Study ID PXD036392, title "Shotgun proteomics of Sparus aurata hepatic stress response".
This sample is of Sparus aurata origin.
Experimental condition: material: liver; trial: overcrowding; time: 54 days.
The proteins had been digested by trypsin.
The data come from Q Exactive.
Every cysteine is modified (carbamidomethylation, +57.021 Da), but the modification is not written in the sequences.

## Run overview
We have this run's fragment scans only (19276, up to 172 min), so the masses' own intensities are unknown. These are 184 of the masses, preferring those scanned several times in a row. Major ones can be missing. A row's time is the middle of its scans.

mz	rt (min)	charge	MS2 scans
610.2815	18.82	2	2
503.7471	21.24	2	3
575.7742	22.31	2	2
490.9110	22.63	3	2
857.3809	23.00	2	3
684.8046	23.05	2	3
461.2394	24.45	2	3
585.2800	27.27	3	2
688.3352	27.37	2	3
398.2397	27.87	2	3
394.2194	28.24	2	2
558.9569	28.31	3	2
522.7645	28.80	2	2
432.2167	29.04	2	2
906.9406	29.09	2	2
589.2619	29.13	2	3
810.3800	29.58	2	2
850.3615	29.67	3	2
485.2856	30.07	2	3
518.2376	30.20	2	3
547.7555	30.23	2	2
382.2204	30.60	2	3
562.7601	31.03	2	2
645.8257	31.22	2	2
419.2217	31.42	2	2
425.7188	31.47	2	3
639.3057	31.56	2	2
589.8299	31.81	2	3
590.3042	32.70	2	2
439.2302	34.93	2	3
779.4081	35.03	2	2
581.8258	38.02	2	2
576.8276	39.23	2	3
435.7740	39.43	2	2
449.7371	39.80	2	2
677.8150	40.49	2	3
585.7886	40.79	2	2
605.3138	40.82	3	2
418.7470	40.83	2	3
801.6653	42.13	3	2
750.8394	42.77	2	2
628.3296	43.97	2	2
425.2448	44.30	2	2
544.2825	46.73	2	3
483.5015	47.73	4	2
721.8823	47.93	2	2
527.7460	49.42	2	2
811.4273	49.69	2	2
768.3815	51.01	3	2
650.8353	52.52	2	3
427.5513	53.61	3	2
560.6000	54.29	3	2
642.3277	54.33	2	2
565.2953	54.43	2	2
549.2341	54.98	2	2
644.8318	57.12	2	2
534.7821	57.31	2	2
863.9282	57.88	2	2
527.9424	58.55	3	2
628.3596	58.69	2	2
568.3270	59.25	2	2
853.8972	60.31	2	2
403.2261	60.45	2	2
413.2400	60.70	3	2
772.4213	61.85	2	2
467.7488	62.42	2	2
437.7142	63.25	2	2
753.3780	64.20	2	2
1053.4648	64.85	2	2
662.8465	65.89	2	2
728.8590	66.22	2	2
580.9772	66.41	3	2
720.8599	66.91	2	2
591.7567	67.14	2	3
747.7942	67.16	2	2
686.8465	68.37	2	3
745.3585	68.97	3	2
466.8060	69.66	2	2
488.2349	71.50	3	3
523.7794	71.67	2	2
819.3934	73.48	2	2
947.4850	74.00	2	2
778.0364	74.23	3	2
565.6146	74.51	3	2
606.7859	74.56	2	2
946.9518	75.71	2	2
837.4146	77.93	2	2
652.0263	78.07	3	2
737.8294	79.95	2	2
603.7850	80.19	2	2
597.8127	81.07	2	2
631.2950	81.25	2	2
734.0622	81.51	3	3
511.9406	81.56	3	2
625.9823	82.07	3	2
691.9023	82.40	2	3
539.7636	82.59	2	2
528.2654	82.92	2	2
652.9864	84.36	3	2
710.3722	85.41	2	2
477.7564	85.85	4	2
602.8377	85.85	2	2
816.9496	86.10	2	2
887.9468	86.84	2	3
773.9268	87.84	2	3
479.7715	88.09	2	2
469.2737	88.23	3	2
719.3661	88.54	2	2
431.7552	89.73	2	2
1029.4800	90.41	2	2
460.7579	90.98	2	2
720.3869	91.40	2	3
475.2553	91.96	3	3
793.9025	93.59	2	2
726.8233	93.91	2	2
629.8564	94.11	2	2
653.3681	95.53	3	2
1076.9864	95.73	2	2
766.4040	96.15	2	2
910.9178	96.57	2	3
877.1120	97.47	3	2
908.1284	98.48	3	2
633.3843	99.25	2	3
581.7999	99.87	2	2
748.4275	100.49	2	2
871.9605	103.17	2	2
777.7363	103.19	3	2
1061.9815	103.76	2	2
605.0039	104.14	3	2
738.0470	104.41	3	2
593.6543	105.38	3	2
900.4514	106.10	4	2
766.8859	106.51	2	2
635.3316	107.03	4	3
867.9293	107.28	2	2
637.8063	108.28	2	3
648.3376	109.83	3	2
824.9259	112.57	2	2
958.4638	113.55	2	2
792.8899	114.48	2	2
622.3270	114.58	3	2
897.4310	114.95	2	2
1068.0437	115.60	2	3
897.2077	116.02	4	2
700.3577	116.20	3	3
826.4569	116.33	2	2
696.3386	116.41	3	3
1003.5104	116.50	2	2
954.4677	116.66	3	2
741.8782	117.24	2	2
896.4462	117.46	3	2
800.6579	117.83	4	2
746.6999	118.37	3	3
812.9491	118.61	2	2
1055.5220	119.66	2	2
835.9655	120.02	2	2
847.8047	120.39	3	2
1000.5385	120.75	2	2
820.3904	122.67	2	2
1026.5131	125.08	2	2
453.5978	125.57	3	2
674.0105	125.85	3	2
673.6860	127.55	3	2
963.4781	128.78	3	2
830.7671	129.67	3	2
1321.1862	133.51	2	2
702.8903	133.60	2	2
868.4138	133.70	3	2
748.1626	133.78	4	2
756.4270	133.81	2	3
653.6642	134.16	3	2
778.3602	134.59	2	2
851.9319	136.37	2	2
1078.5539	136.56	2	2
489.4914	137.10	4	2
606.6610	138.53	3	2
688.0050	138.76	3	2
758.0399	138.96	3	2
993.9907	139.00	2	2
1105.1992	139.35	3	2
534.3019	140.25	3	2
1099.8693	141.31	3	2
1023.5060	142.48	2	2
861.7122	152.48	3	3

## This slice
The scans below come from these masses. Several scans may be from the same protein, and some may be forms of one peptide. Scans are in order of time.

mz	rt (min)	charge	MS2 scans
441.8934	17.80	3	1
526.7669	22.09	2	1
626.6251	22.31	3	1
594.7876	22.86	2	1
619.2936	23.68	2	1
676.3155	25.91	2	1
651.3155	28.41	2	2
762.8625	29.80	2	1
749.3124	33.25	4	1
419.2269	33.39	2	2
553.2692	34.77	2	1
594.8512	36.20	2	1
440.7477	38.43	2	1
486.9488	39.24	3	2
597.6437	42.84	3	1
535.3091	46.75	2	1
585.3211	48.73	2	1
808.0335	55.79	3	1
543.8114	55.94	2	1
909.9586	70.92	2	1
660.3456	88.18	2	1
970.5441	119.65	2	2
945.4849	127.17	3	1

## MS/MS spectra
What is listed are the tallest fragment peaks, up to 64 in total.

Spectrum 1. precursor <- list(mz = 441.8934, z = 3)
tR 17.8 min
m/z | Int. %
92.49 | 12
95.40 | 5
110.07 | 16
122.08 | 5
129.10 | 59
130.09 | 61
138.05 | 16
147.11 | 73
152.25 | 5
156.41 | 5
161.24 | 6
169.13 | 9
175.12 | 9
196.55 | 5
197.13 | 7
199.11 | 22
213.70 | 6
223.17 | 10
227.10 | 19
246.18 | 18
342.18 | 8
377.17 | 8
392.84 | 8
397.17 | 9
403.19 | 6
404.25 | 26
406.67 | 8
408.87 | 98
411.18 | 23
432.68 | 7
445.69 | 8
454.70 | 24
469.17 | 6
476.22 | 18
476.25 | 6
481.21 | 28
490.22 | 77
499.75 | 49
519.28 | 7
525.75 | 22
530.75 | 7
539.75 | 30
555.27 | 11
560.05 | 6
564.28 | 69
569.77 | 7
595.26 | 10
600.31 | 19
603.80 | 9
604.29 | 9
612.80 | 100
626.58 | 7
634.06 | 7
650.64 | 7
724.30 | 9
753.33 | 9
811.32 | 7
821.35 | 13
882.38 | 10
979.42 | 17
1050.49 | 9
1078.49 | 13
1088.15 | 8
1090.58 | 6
Interpretation: VPEGERHDSAVK, probability 0.99
Assigned peaks: {"612.80": "y_11^2+", "408.87": "y_11^3+", "147.11": "y_1", "564.28": "y_10^2+", "130.09": "y_1-NH3", "129.10": "y_1-H2O", "499.75": "y_9^2+", "539.75": "b_10^2+", "404.25": "y_4", "199.11": "internal PE-CO", "227.10": "internal PE", "246.18": "y_2", "110.07": "immonium H", "1078.49": "b_10", "555.27": "y_10-H2O^2+", "604.29": "y_11-NH3^2+", "1050.49": "a_10", "169.13": "a_2", "603.80": "y_11-H2O^2+", "530.75": "b_10-H2O^2+", "197.13": "b_2", "519.28": "y_5"}

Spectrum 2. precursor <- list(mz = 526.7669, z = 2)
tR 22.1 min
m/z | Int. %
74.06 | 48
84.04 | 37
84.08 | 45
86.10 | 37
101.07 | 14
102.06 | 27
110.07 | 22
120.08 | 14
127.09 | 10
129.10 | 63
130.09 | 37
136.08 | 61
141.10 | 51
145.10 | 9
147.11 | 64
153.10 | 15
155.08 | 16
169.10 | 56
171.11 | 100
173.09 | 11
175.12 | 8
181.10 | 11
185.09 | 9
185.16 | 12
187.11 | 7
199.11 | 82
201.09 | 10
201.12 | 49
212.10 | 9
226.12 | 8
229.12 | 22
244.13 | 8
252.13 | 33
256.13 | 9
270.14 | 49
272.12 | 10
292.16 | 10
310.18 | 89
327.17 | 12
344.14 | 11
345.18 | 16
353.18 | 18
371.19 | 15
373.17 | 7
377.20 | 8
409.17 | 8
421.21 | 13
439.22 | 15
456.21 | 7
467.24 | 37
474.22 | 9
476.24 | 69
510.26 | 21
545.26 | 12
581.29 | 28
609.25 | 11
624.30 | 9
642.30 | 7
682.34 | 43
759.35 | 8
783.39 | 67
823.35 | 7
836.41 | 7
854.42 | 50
Interpretation: TPATTAAEYK, probability 0.99
Assigned peaks: {"171.11": "a_2", "310.18": "y_2", "199.11": "b_2", "476.24": "y_9^2+", "783.39": "y_7", "147.11": "y_1", "129.10": "y_1-H2O", "136.08": "immonium Y", "169.10": "internal PA", "141.10": "internal PA-CO", "854.42": "y_8", "270.14": "b_3", "74.06": "a_1", "84.08": "immonium K-NH3", "682.34": "y_6", "84.04": "immonium E-H2O", "130.09": "y_1-NH3", "467.24": "y_9-H2O^2+", "252.13": "b_3-H2O", "581.29": "y_5", "102.06": "immonium E", "510.26": "y_4", "353.18": "b_4-H2O", "345.18": "internal ATTA", "155.08": "internal AT-H2O", "371.19": "b_4", "439.22": "y_3", "421.21": "y_3-H2O", "173.09": "internal AT", "181.10": "b_2-H2O", "201.09": "internal AE", "272.12": "internal AAE", "292.16": "y_2-H2O", "145.10": "internal AT-CO", "226.12": "internal TAA-H2O", "244.13": "internal TAA", "836.41": "y_8-H2O", "373.17": "internal TAAE"}

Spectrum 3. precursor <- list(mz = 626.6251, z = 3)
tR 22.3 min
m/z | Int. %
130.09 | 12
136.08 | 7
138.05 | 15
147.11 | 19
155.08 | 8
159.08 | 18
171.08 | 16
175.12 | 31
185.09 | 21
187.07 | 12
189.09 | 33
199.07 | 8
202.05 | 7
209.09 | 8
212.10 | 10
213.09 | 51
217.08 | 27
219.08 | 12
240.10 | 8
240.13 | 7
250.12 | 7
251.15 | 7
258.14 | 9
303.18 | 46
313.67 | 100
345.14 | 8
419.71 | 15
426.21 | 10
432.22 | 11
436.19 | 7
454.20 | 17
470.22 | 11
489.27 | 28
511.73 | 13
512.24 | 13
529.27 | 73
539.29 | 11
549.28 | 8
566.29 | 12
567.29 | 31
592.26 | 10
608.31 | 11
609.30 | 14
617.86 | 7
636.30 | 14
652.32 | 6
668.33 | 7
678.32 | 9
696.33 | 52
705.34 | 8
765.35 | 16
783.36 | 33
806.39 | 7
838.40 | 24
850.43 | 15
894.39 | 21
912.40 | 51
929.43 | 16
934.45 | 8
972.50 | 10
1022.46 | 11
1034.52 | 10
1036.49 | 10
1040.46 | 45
Interpretation: AGSTHLESEQPDPPEQR, probability 0.99
Assigned peaks: {"313.67": "y_5^2+", "529.27": "y_4", "696.33": "b_7", "912.40": "b_9", "213.09": "internal PD", "303.18": "y_2", "1040.46": "b_10", "189.09": "internal ST", "783.36": "b_8", "567.29": "b_6", "175.12": "y_1", "217.08": "internal ES", "838.40": "y_7", "894.39": "b_9-H2O", "185.09": "internal PD-CO", "454.20": "b_5", "171.08": "internal ST-H2O", "765.35": "b_8-H2O", "419.71": "y_7^2+", "609.30": "y_5-NH3", "512.24": "b_10-H2O^2+ M+1", "511.73": "b_10-H2O^2+", "1022.46": "b_10-H2O", "539.29": "a_6", "432.22": "y_3", "608.31": "y_5-H2O", "426.21": "a_5", "678.32": "b_7-H2O", "199.07": "internal ES-H2O", "549.28": "b_6-H2O", "345.14": "internal SEQ", "668.33": "a_7", "436.19": "b_5-H2O", "251.15": "internal HL"}

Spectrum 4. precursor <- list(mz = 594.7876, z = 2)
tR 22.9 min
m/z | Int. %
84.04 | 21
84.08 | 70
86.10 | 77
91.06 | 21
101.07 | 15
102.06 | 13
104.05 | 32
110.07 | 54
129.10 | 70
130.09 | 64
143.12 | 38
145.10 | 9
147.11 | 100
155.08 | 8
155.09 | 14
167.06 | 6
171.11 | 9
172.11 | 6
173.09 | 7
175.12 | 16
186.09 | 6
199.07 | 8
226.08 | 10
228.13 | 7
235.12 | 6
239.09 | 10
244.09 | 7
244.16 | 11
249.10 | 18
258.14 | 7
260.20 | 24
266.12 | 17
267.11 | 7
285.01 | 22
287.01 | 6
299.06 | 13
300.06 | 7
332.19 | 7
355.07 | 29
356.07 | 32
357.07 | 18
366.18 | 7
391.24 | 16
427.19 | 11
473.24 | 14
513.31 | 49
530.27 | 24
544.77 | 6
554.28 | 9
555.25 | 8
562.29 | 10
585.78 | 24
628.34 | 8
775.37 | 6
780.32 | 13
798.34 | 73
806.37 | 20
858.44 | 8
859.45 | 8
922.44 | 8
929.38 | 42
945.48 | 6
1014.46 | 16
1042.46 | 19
Interpretation: ENPRGEDMIK, probability 0.45 / ENPRGEDIMK, probability 0.30
Assigned peaks, assuming the first: {"147.11": "y_1", "86.10": "immonium L/I", "798.34": "b_7", "84.08": "immonium K-NH3", "129.10": "y_1-H2O", "130.09": "y_1-NH3", "929.38": "b_8", "104.05": "immonium M", "585.78": "precursor-H2O^2+", "530.27": "y_9^2+", "260.20": "y_2", "84.04": "immonium E-H2O", "1042.46": "b_9", "391.24": "y_3", "1014.46": "a_9", "473.24": "y_8^2+", "780.32": "b_7-H2O", "102.06": "a_1", "226.08": "b_2-H2O", "555.25": "internal PRGED", "244.09": "b_2", "945.48": "y_8"}

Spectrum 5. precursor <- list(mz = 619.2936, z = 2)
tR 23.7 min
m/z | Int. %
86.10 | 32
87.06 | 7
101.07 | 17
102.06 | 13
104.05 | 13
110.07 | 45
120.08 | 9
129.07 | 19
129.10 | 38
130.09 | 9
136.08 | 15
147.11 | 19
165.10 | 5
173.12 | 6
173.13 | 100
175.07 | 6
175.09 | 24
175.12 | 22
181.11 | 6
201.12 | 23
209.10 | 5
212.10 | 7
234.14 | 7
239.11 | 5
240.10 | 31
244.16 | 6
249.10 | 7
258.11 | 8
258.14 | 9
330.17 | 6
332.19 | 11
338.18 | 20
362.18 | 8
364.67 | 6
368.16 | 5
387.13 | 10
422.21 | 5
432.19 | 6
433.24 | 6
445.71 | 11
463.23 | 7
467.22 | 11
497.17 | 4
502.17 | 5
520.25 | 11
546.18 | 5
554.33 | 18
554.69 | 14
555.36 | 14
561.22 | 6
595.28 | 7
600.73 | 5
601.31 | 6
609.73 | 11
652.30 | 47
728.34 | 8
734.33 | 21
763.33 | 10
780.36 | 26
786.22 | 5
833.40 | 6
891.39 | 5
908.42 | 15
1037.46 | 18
Interpretation: SIEQQGQEYR, probability 0.99
Assigned peaks: {"173.13": "a_2", "652.30": "y_5", "86.10": "immonium L/I", "240.10": "internal EQ-H2O", "780.36": "y_6", "201.12": "b_2", "175.12": "y_1", "338.18": "y_2", "1037.46": "y_8", "101.07": "immonium Q", "136.08": "immonium Y", "908.42": "y_7", "102.06": "immonium E", "467.22": "y_3", "445.71": "y_7-H2O^2+", "763.33": "y_6-NH3", "258.11": "internal EQ", "595.28": "y_4", "330.17": "b_3", "891.39": "y_7-NH3"}

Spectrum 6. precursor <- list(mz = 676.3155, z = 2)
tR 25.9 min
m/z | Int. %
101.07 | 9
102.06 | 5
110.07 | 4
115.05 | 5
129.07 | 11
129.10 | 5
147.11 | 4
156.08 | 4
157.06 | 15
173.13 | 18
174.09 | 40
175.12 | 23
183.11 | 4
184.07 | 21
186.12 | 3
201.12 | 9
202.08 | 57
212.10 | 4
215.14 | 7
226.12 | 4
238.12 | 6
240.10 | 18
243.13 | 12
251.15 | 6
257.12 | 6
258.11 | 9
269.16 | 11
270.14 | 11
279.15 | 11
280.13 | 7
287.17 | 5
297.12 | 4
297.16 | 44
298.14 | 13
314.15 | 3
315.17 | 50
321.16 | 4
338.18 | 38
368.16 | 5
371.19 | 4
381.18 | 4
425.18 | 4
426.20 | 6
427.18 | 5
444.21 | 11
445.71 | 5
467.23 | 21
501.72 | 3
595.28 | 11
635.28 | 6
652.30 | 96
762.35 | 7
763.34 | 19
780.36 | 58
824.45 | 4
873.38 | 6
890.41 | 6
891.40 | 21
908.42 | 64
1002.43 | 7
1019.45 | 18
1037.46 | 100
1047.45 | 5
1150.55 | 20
Against scan 5, the neutral mass is about 114.04 Da heavier. The peaks in common include that scan's y_1, y_2, y_3, y_4, y_5, y_6, y_7 and y_8. Shifted by that mass: scan 5's b_2 to 315.17 (b_3 here), b_3 to 444.21 (b_4 here).
Interpretation: NSIEQQGQEYR, probability 0.99
Assigned peaks: {"1037.46": "y_8", "652.30": "y_5", "908.42": "y_7", "780.36": "y_6", "202.08": "b_2", "315.17": "b_3", "297.16": "b_3-H2O", "174.09": "a_2", "338.18": "y_2", "175.12": "y_1", "184.07": "b_2-H2O", "467.23": "y_3", "891.40": "y_7-NH3", "1150.55": "y_9", "763.34": "y_6-NH3", "173.13": "internal SI-CO", "1019.45": "y_8-H2O", "240.10": "internal EQ-H2O", "298.14": "b_3-NH3", "243.13": "internal IE", "444.21": "b_4", "595.28": "y_4", "201.12": "internal SI", "101.07": "immonium Q", "258.11": "internal EQ", "762.35": "y_6-H2O", "215.14": "internal IE-CO", "426.20": "b_4-H2O", "890.41": "y_7-H2O", "635.28": "y_5-NH3", "257.12": "internal QQ", "102.06": "immonium E", "445.71": "y_7-H2O^2+", "287.17": "a_3", "427.18": "b_4-NH3", "371.19": "internal IEQ", "321.16": "y_2-NH3", "183.11": "internal SI-H2O", "314.15": "internal QQG"}

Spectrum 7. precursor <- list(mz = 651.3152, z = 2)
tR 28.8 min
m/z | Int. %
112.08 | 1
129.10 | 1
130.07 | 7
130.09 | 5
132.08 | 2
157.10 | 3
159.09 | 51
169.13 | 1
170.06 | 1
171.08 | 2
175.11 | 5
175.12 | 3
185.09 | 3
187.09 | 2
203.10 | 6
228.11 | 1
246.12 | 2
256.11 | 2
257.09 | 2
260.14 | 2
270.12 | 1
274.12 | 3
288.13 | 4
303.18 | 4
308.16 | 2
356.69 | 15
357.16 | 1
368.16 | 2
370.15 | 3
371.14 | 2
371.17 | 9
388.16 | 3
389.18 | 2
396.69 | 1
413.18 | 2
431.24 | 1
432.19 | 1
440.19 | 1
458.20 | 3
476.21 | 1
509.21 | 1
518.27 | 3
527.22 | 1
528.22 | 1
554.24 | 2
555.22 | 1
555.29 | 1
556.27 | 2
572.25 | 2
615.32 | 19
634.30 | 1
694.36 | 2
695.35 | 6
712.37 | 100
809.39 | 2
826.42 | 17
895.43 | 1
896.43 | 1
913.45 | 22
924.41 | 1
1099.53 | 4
Interpretation: TTWSNPPSQGAR, probability 0.99
Assigned peaks: {"712.37": "y_7", "159.09": "immonium W", "913.45": "y_9", "615.32": "y_6", "826.42": "y_8", "356.69": "y_7^2+", "371.17": "b_3-H2O", "203.10": "b_2", "695.35": "y_7-NH3", "175.11": "a_2", "1099.53": "y_10", "303.18": "y_3", "288.13": "internal TW", "518.27": "y_5", "274.12": "internal WS", "458.20": "b_4-H2O", "388.16": "internal WSN", "175.12": "y_1", "370.15": "internal WSN-H2O", "185.09": "b_2-H2O", "694.36": "y_7-H2O", "260.14": "internal TW-CO", "308.16": "y_6^2+", "809.39": "y_8-NH3", "572.25": "b_5-H2O", "256.11": "internal WS-H2O", "389.18": "b_3", "246.12": "internal WS-CO", "431.24": "y_4", "270.12": "internal TW-H2O", "476.21": "b_4", "896.43": "y_9-NH3", "895.43": "y_9-H2O"}

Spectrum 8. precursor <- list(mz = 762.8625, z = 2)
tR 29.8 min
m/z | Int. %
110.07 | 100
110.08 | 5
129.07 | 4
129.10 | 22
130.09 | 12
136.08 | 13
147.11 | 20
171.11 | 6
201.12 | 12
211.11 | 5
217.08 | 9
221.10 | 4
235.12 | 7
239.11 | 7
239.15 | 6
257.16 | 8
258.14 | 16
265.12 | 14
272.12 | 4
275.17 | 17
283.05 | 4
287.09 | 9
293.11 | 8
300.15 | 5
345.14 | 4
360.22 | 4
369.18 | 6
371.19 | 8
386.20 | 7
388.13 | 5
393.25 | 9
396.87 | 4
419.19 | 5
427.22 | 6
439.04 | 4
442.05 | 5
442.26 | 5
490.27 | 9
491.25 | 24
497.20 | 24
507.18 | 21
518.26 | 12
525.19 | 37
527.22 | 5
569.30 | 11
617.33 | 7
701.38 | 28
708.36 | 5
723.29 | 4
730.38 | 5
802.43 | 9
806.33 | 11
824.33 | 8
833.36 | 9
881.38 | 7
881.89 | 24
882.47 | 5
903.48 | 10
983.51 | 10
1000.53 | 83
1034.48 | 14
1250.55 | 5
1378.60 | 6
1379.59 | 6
Interpretation: (+27.99)-EETHPTTPISEQK, probability 0.85
Assigned peaks: {"110.07": "immonium H", "1000.53": "y_9", "525.19": "b_4", "701.38": "y_6", "497.20": "a_4", "491.25": "y_4", "129.10": "y_1-H2O", "507.18": "b_4-H2O", "147.11": "y_1", "275.17": "y_2", "258.14": "y_2-NH3", "1034.48": "b_9", "201.12": "internal IS", "130.09": "y_1-NH3", "806.33": "b_7-H2O", "569.30": "y_10^2+", "903.48": "y_8", "983.51": "y_9-NH3", "217.08": "internal SE", "802.43": "y_7", "287.09": "b_2", "257.16": "y_2-H2O", "824.33": "b_7", "239.11": "internal TH", "235.12": "internal HP", "386.20": "y_3-H2O", "1378.60": "b_12", "427.22": "internal PISE", "300.15": "internal PTT", "1250.55": "b_11", "388.13": "b_3", "221.10": "internal TH-H2O", "723.29": "b_6", "345.14": "internal SEQ"}

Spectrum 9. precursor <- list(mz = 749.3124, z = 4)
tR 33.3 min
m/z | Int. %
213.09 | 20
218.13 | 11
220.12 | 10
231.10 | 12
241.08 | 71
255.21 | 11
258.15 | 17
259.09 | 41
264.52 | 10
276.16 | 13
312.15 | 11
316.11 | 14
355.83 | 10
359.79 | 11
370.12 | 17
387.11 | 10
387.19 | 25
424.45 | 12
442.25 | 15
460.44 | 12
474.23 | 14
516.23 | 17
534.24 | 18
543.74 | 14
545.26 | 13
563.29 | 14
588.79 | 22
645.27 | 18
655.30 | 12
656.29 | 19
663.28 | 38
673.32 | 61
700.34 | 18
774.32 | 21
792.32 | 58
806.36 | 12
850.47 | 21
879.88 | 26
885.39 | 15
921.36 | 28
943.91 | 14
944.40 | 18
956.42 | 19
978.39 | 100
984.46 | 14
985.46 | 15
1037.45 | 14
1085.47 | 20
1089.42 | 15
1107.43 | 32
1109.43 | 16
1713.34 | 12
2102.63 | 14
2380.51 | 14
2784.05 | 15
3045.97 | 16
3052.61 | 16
Interpretation: unidentified

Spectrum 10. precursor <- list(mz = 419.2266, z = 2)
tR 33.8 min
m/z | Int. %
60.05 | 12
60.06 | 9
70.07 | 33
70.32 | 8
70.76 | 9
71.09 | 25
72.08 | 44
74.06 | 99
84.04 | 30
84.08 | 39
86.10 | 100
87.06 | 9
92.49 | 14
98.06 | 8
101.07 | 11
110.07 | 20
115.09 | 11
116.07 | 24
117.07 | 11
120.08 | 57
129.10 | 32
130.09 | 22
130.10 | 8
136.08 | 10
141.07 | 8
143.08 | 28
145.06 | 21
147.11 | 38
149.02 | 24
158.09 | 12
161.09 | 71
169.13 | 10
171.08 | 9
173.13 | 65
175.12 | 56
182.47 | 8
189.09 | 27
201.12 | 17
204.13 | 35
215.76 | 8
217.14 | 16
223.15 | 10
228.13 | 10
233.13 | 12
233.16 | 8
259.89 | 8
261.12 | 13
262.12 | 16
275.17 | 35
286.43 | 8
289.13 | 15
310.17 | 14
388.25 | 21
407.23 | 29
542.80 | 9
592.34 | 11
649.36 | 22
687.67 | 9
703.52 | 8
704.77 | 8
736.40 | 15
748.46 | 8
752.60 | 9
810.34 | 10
Interpretation: TSGGFLAGK, probability 0.99
Assigned peaks: {"86.10": "immonium L/I", "74.06": "a_1", "161.09": "a_2", "120.08": "immonium F", "84.08": "immonium K-NH3", "147.11": "y_1", "204.13": "y_2", "275.17": "y_3", "129.10": "y_1-H2O", "189.09": "b_2", "130.09": "y_1-NH3", "649.36": "y_7", "145.06": "internal SG", "388.25": "y_4", "262.12": "internal GGF", "736.40": "y_8", "60.05": "immonium S", "592.34": "y_6", "117.07": "internal SG-CO", "171.08": "b_2-H2O"}

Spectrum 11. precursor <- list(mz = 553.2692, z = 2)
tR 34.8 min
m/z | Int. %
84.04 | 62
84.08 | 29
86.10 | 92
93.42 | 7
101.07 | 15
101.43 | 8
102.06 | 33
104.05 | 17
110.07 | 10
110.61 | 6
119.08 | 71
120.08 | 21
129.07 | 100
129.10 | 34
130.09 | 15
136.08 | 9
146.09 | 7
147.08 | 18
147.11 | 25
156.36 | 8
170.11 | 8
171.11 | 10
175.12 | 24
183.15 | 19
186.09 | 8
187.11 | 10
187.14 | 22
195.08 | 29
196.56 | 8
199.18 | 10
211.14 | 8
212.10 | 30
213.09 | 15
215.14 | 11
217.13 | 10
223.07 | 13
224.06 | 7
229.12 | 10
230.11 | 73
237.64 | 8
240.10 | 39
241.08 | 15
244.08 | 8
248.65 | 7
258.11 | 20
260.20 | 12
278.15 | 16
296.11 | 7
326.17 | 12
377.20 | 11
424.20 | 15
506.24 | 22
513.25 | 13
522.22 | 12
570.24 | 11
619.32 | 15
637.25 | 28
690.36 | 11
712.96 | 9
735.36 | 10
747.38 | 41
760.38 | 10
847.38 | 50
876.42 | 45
Interpretation: TQEGALEMAR, probability 0.99
Assigned peaks: {"86.10": "immonium L/I", "230.11": "b_2", "84.04": "immonium E-H2O", "876.42": "y_8", "747.38": "y_7", "240.10": "internal EGA-H2O", "102.06": "immonium E", "212.10": "b_2-H2O", "175.12": "y_1", "506.24": "y_4", "258.11": "internal EGA", "104.05": "immonium M", "213.09": "b_2-NH3", "619.32": "y_5", "101.07": "immonium Q", "690.36": "y_6", "377.20": "y_3"}

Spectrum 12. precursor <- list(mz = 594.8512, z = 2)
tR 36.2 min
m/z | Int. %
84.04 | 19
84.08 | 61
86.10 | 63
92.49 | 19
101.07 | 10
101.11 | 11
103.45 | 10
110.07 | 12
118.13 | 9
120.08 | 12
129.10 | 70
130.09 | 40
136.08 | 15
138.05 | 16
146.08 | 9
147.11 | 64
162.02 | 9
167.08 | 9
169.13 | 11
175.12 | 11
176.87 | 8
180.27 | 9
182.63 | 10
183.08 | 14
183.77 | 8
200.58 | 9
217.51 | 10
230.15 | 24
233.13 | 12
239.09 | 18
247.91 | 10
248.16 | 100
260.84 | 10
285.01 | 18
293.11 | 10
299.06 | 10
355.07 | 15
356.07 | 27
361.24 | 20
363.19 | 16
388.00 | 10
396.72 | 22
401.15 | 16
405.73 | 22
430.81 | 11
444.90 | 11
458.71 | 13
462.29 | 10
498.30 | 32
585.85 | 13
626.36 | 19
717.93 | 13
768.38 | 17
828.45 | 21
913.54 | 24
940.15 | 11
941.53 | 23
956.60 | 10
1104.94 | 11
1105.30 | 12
Interpretation: RLLDQTTLTK, probability 0.99
Assigned peaks: {"248.16": "y_2", "129.10": "y_1-H2O", "147.11": "y_1", "86.10": "immonium L/I", "84.08": "immonium K-NH3", "130.09": "y_1-NH3", "498.30": "b_4", "913.54": "a_8", "230.15": "y_2-H2O", "941.53": "b_8", "405.73": "b_7-H2O^2+", "828.45": "b_7", "361.24": "y_3", "626.36": "b_5", "84.04": "immonium Q-NH3", "585.85": "precursor-H2O^2+", "101.11": "immonium K", "101.07": "immonium Q", "462.29": "y_4"}

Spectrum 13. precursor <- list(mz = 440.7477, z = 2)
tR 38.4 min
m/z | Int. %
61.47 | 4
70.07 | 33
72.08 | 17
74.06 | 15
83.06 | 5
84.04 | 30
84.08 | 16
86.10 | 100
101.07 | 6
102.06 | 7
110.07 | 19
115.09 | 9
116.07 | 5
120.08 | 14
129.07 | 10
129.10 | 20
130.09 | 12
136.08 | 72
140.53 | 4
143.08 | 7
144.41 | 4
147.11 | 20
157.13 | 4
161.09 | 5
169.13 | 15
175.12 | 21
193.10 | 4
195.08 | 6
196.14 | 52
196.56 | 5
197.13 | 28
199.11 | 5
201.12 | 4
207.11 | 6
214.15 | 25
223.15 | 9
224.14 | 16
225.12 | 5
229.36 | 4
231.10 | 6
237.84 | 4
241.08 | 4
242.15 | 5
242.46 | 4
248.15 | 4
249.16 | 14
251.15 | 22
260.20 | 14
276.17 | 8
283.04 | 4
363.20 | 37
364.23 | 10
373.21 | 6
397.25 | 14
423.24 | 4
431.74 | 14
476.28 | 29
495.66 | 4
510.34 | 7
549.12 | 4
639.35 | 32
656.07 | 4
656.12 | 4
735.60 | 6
Interpretation: QLYLSTR, probability 0.99
Assigned peaks: {"86.10": "immonium L/I", "136.08": "immonium Y", "363.20": "y_3", "639.35": "y_5", "84.04": "immonium Q-NH3", "476.28": "y_4", "214.15": "a_2", "175.12": "y_1", "224.14": "b_2-H2O", "74.06": "immonium T", "431.74": "precursor-H2O^2+", "276.17": "y_2", "101.07": "a_1", "225.12": "b_2-NH3", "242.15": "b_2", "201.12": "internal LS"}

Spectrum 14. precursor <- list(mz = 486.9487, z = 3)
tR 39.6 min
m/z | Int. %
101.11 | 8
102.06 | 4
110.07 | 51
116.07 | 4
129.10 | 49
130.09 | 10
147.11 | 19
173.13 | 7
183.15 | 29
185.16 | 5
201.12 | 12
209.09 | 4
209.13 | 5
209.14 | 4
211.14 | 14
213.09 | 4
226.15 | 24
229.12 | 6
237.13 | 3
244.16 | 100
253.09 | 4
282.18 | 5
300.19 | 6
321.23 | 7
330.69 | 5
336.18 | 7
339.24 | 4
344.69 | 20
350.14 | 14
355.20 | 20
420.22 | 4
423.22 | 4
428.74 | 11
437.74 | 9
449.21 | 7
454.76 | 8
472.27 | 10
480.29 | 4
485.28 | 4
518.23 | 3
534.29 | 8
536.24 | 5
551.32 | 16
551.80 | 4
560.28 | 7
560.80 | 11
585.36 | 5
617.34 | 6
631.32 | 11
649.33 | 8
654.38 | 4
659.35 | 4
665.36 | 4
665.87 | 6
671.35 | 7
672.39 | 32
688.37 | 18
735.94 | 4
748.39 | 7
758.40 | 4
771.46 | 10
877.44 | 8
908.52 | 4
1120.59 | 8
Interpretation: KPLPDHVSIVEPK, probability 0.99
Assigned peaks: {"244.16": "y_2", "110.07": "immonium H", "129.10": "y_1-H2O", "672.39": "y_6", "183.15": "internal PL-CO", "226.15": "b_2", "344.69": "b_6^2+", "355.20": "y_3-H2O", "147.11": "y_1", "688.37": "b_6", "551.32": "b_5", "350.14": "internal PDH", "211.14": "internal PL", "201.12": "internal SI", "428.74": "b_8-H2O^2+", "560.80": "y_10^2+", "771.46": "y_7", "130.09": "y_1-NH3", "472.27": "y_4", "437.74": "b_8^2+", "101.11": "a_1", "454.76": "y_8^2+", "534.29": "b_5-NH3", "1120.59": "y_10", "649.33": "internal PDHVSI", "321.23": "b_3-H2O", "449.21": "internal PDHV", "173.13": "internal SI-CO", "336.18": "b_6-NH3^2+", "671.35": "b_6-NH3", "560.28": "internal PLPDH", "665.87": "y_12^2+", "300.19": "internal VSI", "617.34": "y_11^2+", "229.12": "internal VE", "209.13": "b_2-NH3", "536.24": "internal PDHVS", "282.18": "internal VSI-H2O", "585.36": "y_5", "654.38": "y_6-H2O", "213.09": "internal PD", "339.24": "b_3", "209.14": "internal HV-CO", "551.80": "y_10-H2O^2+", "908.52": "y_8", "253.09": "internal DH", "102.06": "immonium E", "485.28": "b_9-H2O^2+", "659.35": "internal PLPDHV", "423.22": "internal PLPD", "237.13": "internal HV"}

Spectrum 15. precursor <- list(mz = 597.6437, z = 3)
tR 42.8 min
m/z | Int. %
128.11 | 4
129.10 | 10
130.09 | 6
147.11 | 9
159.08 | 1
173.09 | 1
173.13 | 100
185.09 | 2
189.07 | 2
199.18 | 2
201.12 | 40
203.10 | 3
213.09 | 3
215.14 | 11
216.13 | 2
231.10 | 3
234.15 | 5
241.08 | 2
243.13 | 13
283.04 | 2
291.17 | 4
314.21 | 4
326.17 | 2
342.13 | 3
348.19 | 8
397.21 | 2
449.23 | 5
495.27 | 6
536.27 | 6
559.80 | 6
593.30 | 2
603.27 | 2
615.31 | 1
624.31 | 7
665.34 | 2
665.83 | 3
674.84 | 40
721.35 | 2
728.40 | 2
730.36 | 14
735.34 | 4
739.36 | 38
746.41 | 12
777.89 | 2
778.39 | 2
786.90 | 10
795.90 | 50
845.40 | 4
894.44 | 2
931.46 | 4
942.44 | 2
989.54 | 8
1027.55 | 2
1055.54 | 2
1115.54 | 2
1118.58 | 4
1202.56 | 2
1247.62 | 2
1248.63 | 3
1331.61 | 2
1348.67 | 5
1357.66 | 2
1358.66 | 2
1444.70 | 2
Interpretation: SLLETEESRPISTGGSK, probability 0.99
Assigned peaks: {"173.13": "a_2", "795.90": "y_15^2+", "201.12": "b_2", "674.84": "y_13^2+", "739.36": "y_14^2+", "730.36": "y_14-H2O^2+", "243.13": "internal LE", "746.41": "y_8", "215.14": "internal LE-CO", "786.90": "y_15-H2O^2+", "129.10": "y_1-H2O", "147.11": "y_1", "348.19": "y_4", "989.54": "y_10", "624.31": "y_12^2+", "536.27": "y_6", "495.27": "y_10^2+", "130.09": "y_1-NH3", "559.80": "y_11^2+", "234.15": "y_2", "449.23": "y_5", "1348.67": "y_13", "1118.58": "y_11", "291.17": "y_3", "314.21": "b_3", "665.83": "y_13-H2O^2+", "1248.63": "y_12 M+1", "231.10": "internal ET", "203.10": "internal ET-CO", "213.09": "internal ET-H2O", "216.13": "y_2-H2O", "1247.62": "y_12", "728.40": "y_8-H2O", "615.31": "y_12-H2O^2+", "159.08": "internal TG"}

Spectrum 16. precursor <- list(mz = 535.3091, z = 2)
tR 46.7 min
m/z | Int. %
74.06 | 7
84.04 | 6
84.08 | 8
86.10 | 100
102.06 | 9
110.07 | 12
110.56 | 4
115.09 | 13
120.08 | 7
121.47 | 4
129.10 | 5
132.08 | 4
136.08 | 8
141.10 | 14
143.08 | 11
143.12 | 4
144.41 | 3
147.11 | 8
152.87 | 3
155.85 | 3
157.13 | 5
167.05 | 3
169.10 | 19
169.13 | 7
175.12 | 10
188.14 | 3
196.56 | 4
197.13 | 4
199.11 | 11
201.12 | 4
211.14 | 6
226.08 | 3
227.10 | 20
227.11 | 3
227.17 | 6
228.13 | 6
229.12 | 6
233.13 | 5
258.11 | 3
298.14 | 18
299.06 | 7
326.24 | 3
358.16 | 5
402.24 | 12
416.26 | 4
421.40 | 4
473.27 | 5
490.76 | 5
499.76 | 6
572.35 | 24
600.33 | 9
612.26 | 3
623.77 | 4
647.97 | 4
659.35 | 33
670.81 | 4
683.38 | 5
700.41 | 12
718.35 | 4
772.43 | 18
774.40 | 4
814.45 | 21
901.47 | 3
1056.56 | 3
Interpretation: AAINQGINLR, probability 0.99
Assigned peaks: {"86.10": "immonium L/I", "572.35": "y_5", "814.45": "y_7", "115.09": "a_2", "700.41": "y_6", "402.24": "y_3", "143.08": "b_2", "175.12": "y_1", "84.04": "immonium Q-NH3", "683.38": "y_6-NH3"}

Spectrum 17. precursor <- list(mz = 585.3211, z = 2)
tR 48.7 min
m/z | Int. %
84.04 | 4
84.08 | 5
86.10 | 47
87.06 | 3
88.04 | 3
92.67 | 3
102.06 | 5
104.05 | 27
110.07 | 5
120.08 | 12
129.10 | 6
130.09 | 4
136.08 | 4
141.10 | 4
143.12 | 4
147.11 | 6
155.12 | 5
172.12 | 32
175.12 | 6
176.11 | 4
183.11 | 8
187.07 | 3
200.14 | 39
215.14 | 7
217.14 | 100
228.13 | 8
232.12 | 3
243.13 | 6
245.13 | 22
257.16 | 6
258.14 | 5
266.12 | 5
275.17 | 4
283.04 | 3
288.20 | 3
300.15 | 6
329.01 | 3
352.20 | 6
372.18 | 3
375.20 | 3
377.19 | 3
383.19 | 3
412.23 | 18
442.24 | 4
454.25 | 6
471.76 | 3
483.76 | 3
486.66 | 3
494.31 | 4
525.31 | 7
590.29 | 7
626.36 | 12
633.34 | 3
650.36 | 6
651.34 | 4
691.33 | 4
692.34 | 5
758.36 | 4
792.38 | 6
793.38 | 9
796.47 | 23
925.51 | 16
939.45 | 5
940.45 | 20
Interpretation: MLEGLTLHQK, probability 0.99
Assigned peaks: {"217.14": "a_2", "86.10": "immonium L/I", "104.05": "immonium M", "796.47": "y_7", "245.13": "b_2", "412.23": "y_3", "925.51": "y_8", "626.36": "y_5", "215.14": "internal LT", "525.31": "y_4", "243.13": "internal LE", "147.11": "y_1", "352.20": "internal TLH", "300.15": "internal LEG", "257.16": "y_2-H2O", "129.10": "y_1-H2O", "454.25": "y_8-H2O^2+", "266.12": "internal HQ", "110.07": "immonium H", "84.08": "immonium K-NH3", "102.06": "immonium E", "258.14": "y_2-NH3", "130.09": "y_1-NH3", "275.17": "y_2", "84.04": "immonium E-H2O", "187.07": "internal EG"}
Likely co-fragmented peptide: NIFTTAQSER, 2+, precursor 583.79. Ions: y_1 175.12, b_2 228.13, b_3 375.20, y_5 590.29, y_6 691.33, y_7 792.38, y_8 939.45

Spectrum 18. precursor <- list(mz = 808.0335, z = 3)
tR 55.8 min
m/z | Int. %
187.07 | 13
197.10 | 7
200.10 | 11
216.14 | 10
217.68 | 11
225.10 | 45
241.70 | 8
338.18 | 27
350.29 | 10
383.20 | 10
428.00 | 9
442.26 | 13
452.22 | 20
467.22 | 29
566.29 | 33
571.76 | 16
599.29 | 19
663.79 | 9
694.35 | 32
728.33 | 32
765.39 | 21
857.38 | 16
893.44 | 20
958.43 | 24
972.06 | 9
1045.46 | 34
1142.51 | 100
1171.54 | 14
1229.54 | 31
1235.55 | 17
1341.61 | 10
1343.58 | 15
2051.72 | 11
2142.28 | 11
Interpretation: SHLEVQAQGENSPSTEEFYNR, probability 0.99
Assigned peaks: {"1142.51": "y_9", "225.10": "b_2", "1045.46": "y_8", "566.29": "b_5", "694.35": "b_6", "728.33": "y_5", "1229.54": "y_10", "467.22": "b_4", "338.18": "b_3", "958.43": "y_7", "765.39": "b_7", "893.44": "b_8", "452.22": "y_3", "599.29": "y_4", "857.38": "y_6", "571.76": "y_9^2+", "1343.58": "y_11", "187.07": "internal GE", "200.10": "internal QA", "383.20": "b_7^2+", "663.79": "y_11-NH3^2+", "197.10": "a_2"}

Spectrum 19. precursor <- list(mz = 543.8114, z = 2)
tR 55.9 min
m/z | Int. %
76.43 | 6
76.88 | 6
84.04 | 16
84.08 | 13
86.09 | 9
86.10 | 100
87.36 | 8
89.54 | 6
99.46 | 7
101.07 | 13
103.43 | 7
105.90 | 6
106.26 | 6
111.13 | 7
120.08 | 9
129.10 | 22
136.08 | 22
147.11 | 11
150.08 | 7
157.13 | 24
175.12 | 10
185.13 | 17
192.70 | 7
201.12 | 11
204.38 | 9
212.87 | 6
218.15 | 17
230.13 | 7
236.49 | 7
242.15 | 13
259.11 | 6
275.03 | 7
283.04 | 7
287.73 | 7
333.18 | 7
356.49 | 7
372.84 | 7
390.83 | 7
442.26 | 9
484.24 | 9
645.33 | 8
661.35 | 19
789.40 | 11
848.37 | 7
Interpretation: ALIQSLQDAK, probability 0.99
Assigned peaks: {"86.10": "immonium L/I", "157.13": "a_2", "129.10": "y_1-H2O", "661.35": "y_6", "185.13": "b_2", "218.15": "y_2", "84.04": "immonium Q-NH3", "84.08": "immonium K-NH3", "242.15": "internal IQ", "101.07": "immonium Q", "789.40": "y_7", "201.12": "y_2-NH3", "147.11": "y_1", "333.18": "y_3"}

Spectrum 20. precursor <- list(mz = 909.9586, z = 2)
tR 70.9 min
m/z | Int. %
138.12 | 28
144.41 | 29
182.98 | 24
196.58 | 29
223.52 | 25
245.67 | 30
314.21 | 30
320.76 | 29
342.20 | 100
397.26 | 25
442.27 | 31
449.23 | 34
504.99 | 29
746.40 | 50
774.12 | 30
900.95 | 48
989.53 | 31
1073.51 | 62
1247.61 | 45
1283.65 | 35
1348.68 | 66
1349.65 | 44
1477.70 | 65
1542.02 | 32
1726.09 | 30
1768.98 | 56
Interpretation: (+27.99)-SLLETEESRPISTGGSK, probability 0.40
Assigned peaks: {"342.20": "b_3", "1348.68": "y_13", "1477.70": "y_14", "1073.51": "b_9", "746.40": "y_8", "900.95": "precursor-H2O^2+", "1247.61": "y_12", "1283.65": "b_11", "449.23": "y_5", "989.53": "y_10", "314.21": "a_3"}

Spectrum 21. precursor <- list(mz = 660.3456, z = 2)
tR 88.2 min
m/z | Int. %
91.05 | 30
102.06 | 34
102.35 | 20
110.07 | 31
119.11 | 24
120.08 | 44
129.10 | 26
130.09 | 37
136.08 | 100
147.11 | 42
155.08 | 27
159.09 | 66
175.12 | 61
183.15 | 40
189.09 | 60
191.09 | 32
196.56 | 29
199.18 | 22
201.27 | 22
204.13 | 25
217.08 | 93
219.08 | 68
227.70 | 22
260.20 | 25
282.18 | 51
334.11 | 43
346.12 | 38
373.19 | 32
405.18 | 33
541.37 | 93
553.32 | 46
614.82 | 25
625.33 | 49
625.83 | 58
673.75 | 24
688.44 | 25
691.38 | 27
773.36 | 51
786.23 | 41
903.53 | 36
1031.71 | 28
Interpretation: SEEANTFPALLK, probability 0.99
Assigned peaks: {"541.37": "y_5", "217.08": "b_2", "189.09": "a_2", "282.18": "internal PAL", "120.08": "immonium F", "147.11": "y_1", "346.12": "b_3", "130.09": "y_1-NH3", "903.53": "y_8", "102.06": "immonium E", "129.10": "y_1-H2O", "260.20": "y_2", "688.44": "y_6"}

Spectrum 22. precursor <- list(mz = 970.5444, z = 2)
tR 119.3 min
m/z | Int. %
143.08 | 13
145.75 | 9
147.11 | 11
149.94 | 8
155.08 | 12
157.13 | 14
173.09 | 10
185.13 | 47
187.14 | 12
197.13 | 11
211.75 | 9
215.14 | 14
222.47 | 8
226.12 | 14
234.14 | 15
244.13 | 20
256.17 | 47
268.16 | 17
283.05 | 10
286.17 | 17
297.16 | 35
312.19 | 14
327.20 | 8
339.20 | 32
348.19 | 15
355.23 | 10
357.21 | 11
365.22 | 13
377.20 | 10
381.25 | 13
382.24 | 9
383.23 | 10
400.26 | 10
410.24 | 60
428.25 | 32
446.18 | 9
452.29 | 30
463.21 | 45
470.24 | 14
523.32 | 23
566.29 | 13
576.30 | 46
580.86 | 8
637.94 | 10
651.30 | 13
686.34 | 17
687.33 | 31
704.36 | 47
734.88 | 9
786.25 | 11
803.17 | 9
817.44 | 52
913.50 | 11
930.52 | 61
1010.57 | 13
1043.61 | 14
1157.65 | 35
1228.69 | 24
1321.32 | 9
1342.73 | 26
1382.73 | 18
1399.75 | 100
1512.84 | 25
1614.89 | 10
Interpretation: IAAATIGNANILLQIDNSK, probability 0.99
Assigned peaks: {"1399.75": "y_13", "930.52": "y_8", "410.24": "b_5-H2O", "817.44": "y_7", "256.17": "b_3", "185.13": "b_2", "704.36": "y_6", "576.30": "y_5", "463.21": "y_4", "1157.65": "y_10", "428.25": "b_5", "687.33": "y_6-NH3", "1342.73": "y_12", "1512.84": "y_14", "1228.69": "y_11", "523.32": "b_6-H2O", "244.13": "internal AAT", "1382.73": "y_13-NH3", "268.16": "internal ATI-H2O", "286.17": "internal ATI", "686.34": "y_6-H2O", "234.14": "y_2", "348.19": "y_3", "226.12": "internal AAT-H2O", "215.14": "internal TI", "1043.61": "y_9", "157.13": "a_2", "143.08": "internal AA", "1010.57": "b_11", "155.08": "internal AT-H2O", "187.14": "internal TI-CO", "913.50": "y_8-NH3", "197.13": "internal TI-H2O", "357.21": "internal AATI", "147.11": "y_1", "400.26": "a_5", "173.09": "internal AT", "355.23": "internal LLQ", "446.18": "y_4-NH3", "327.20": "b_4"}

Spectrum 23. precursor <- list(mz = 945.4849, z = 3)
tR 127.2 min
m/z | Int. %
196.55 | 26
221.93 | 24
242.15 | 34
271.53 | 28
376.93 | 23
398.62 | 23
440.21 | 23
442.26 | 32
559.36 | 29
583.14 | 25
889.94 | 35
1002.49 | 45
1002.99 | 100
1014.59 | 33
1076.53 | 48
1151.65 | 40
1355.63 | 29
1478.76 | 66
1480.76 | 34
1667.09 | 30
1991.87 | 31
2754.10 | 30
Interpretation: LQDTILFPEGGGQPDDHGLIGDVSVVR, probability 0.60
Assigned peaks: {"1002.99": "y_20^2+ M+1", "1478.76": "y_14", "1002.49": "y_20^2+", "1151.65": "y_11", "242.15": "b_2", "1014.59": "y_10", "559.36": "y_5", "440.21": "b_4-H2O"}

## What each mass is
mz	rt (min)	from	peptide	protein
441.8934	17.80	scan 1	VPEGERHDSAVK	a variant or close relative of Glutathione S-transferase rho (A0A671U158)
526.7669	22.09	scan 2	TPATTAAEYK	CANX
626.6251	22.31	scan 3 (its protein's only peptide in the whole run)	AGSTHLESEQPDPPEQR	Tripartite motif containing 25 (A0A671TF13) (rests on one peptide)
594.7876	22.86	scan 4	ENPRGEDMIK (only a guess)	-
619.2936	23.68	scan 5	SIEQQGQEYR	krt94 (or a close relative)
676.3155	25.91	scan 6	NSIEQQGQEYR	krt94 (or a close relative)
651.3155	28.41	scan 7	TTWSNPPSQGAR	GOT1
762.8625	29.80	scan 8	(+27.99)-EETHPTTPISEQK	rps3
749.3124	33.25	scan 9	not assigned	-
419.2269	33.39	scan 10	TSGGFLAGK	Glutathione S-transferase rho (A0A671U158)
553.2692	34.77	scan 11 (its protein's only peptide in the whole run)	TQEGALEMAR	MYG1 (rests on one peptide)
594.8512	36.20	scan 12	RLLDQTTLTK	krt94 (or a close relative)
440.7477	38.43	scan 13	QLYLSTR	Flavin-containing monooxygenase (A0A671V0K1)
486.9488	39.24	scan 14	KPLPDHVSIVEPK	rps3
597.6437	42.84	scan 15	SLLETEESRPISTGGSK	krt94 (or a close relative)
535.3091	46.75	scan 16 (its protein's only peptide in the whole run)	AAINQGINLR	lect2.1 (rests on one peptide)
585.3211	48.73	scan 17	MLEGLTLHQK	a variant or close relative of Glutathione S-transferase rho (A0A671U158)
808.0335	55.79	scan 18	SHLEVQAQGENSPSTEEFYNR	Uncharacterized protein (A0A671YKG0)
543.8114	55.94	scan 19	ALIQSLQDAK	UDP-glucuronosyltransferase (A0A671VL54)
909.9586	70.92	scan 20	(+27.99)-SLLETEESRPISTGGSK (only a guess)	krt94 (or a close relative), if the peptide is right
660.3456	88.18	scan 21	SEEANTFPALLK	GNS
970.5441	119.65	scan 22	IAAATIGNANILLQIDNSK	krt94 (or a close relative)
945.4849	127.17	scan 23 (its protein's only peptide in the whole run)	LQDTILFPEGGGQPDDHGLIGDVSVVR (uncertain)	AARSD1, if the peptide is right (rests on one peptide)

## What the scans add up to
- Scans 1, 10 and 17: 3 peptides of Glutathione S-transferase rho (LOC115579343, A0A671U158) or of its close relatives.
- Scans 5, 6, 12, 15 and 22: 5 peptides of Keratin 15 (krt94, A0A671TYG4). These scans cover residues 147-165, 194-203, 360-370 and 388-404 of its 416 residues. Scan 20 may belong here too.
- Scans 8 and 14: 2 peptides of DNA-(apurinic or apyrimidinic site) lyase (rps3, A0A671UC86). These scans cover residues 202-227 of its 245 residues.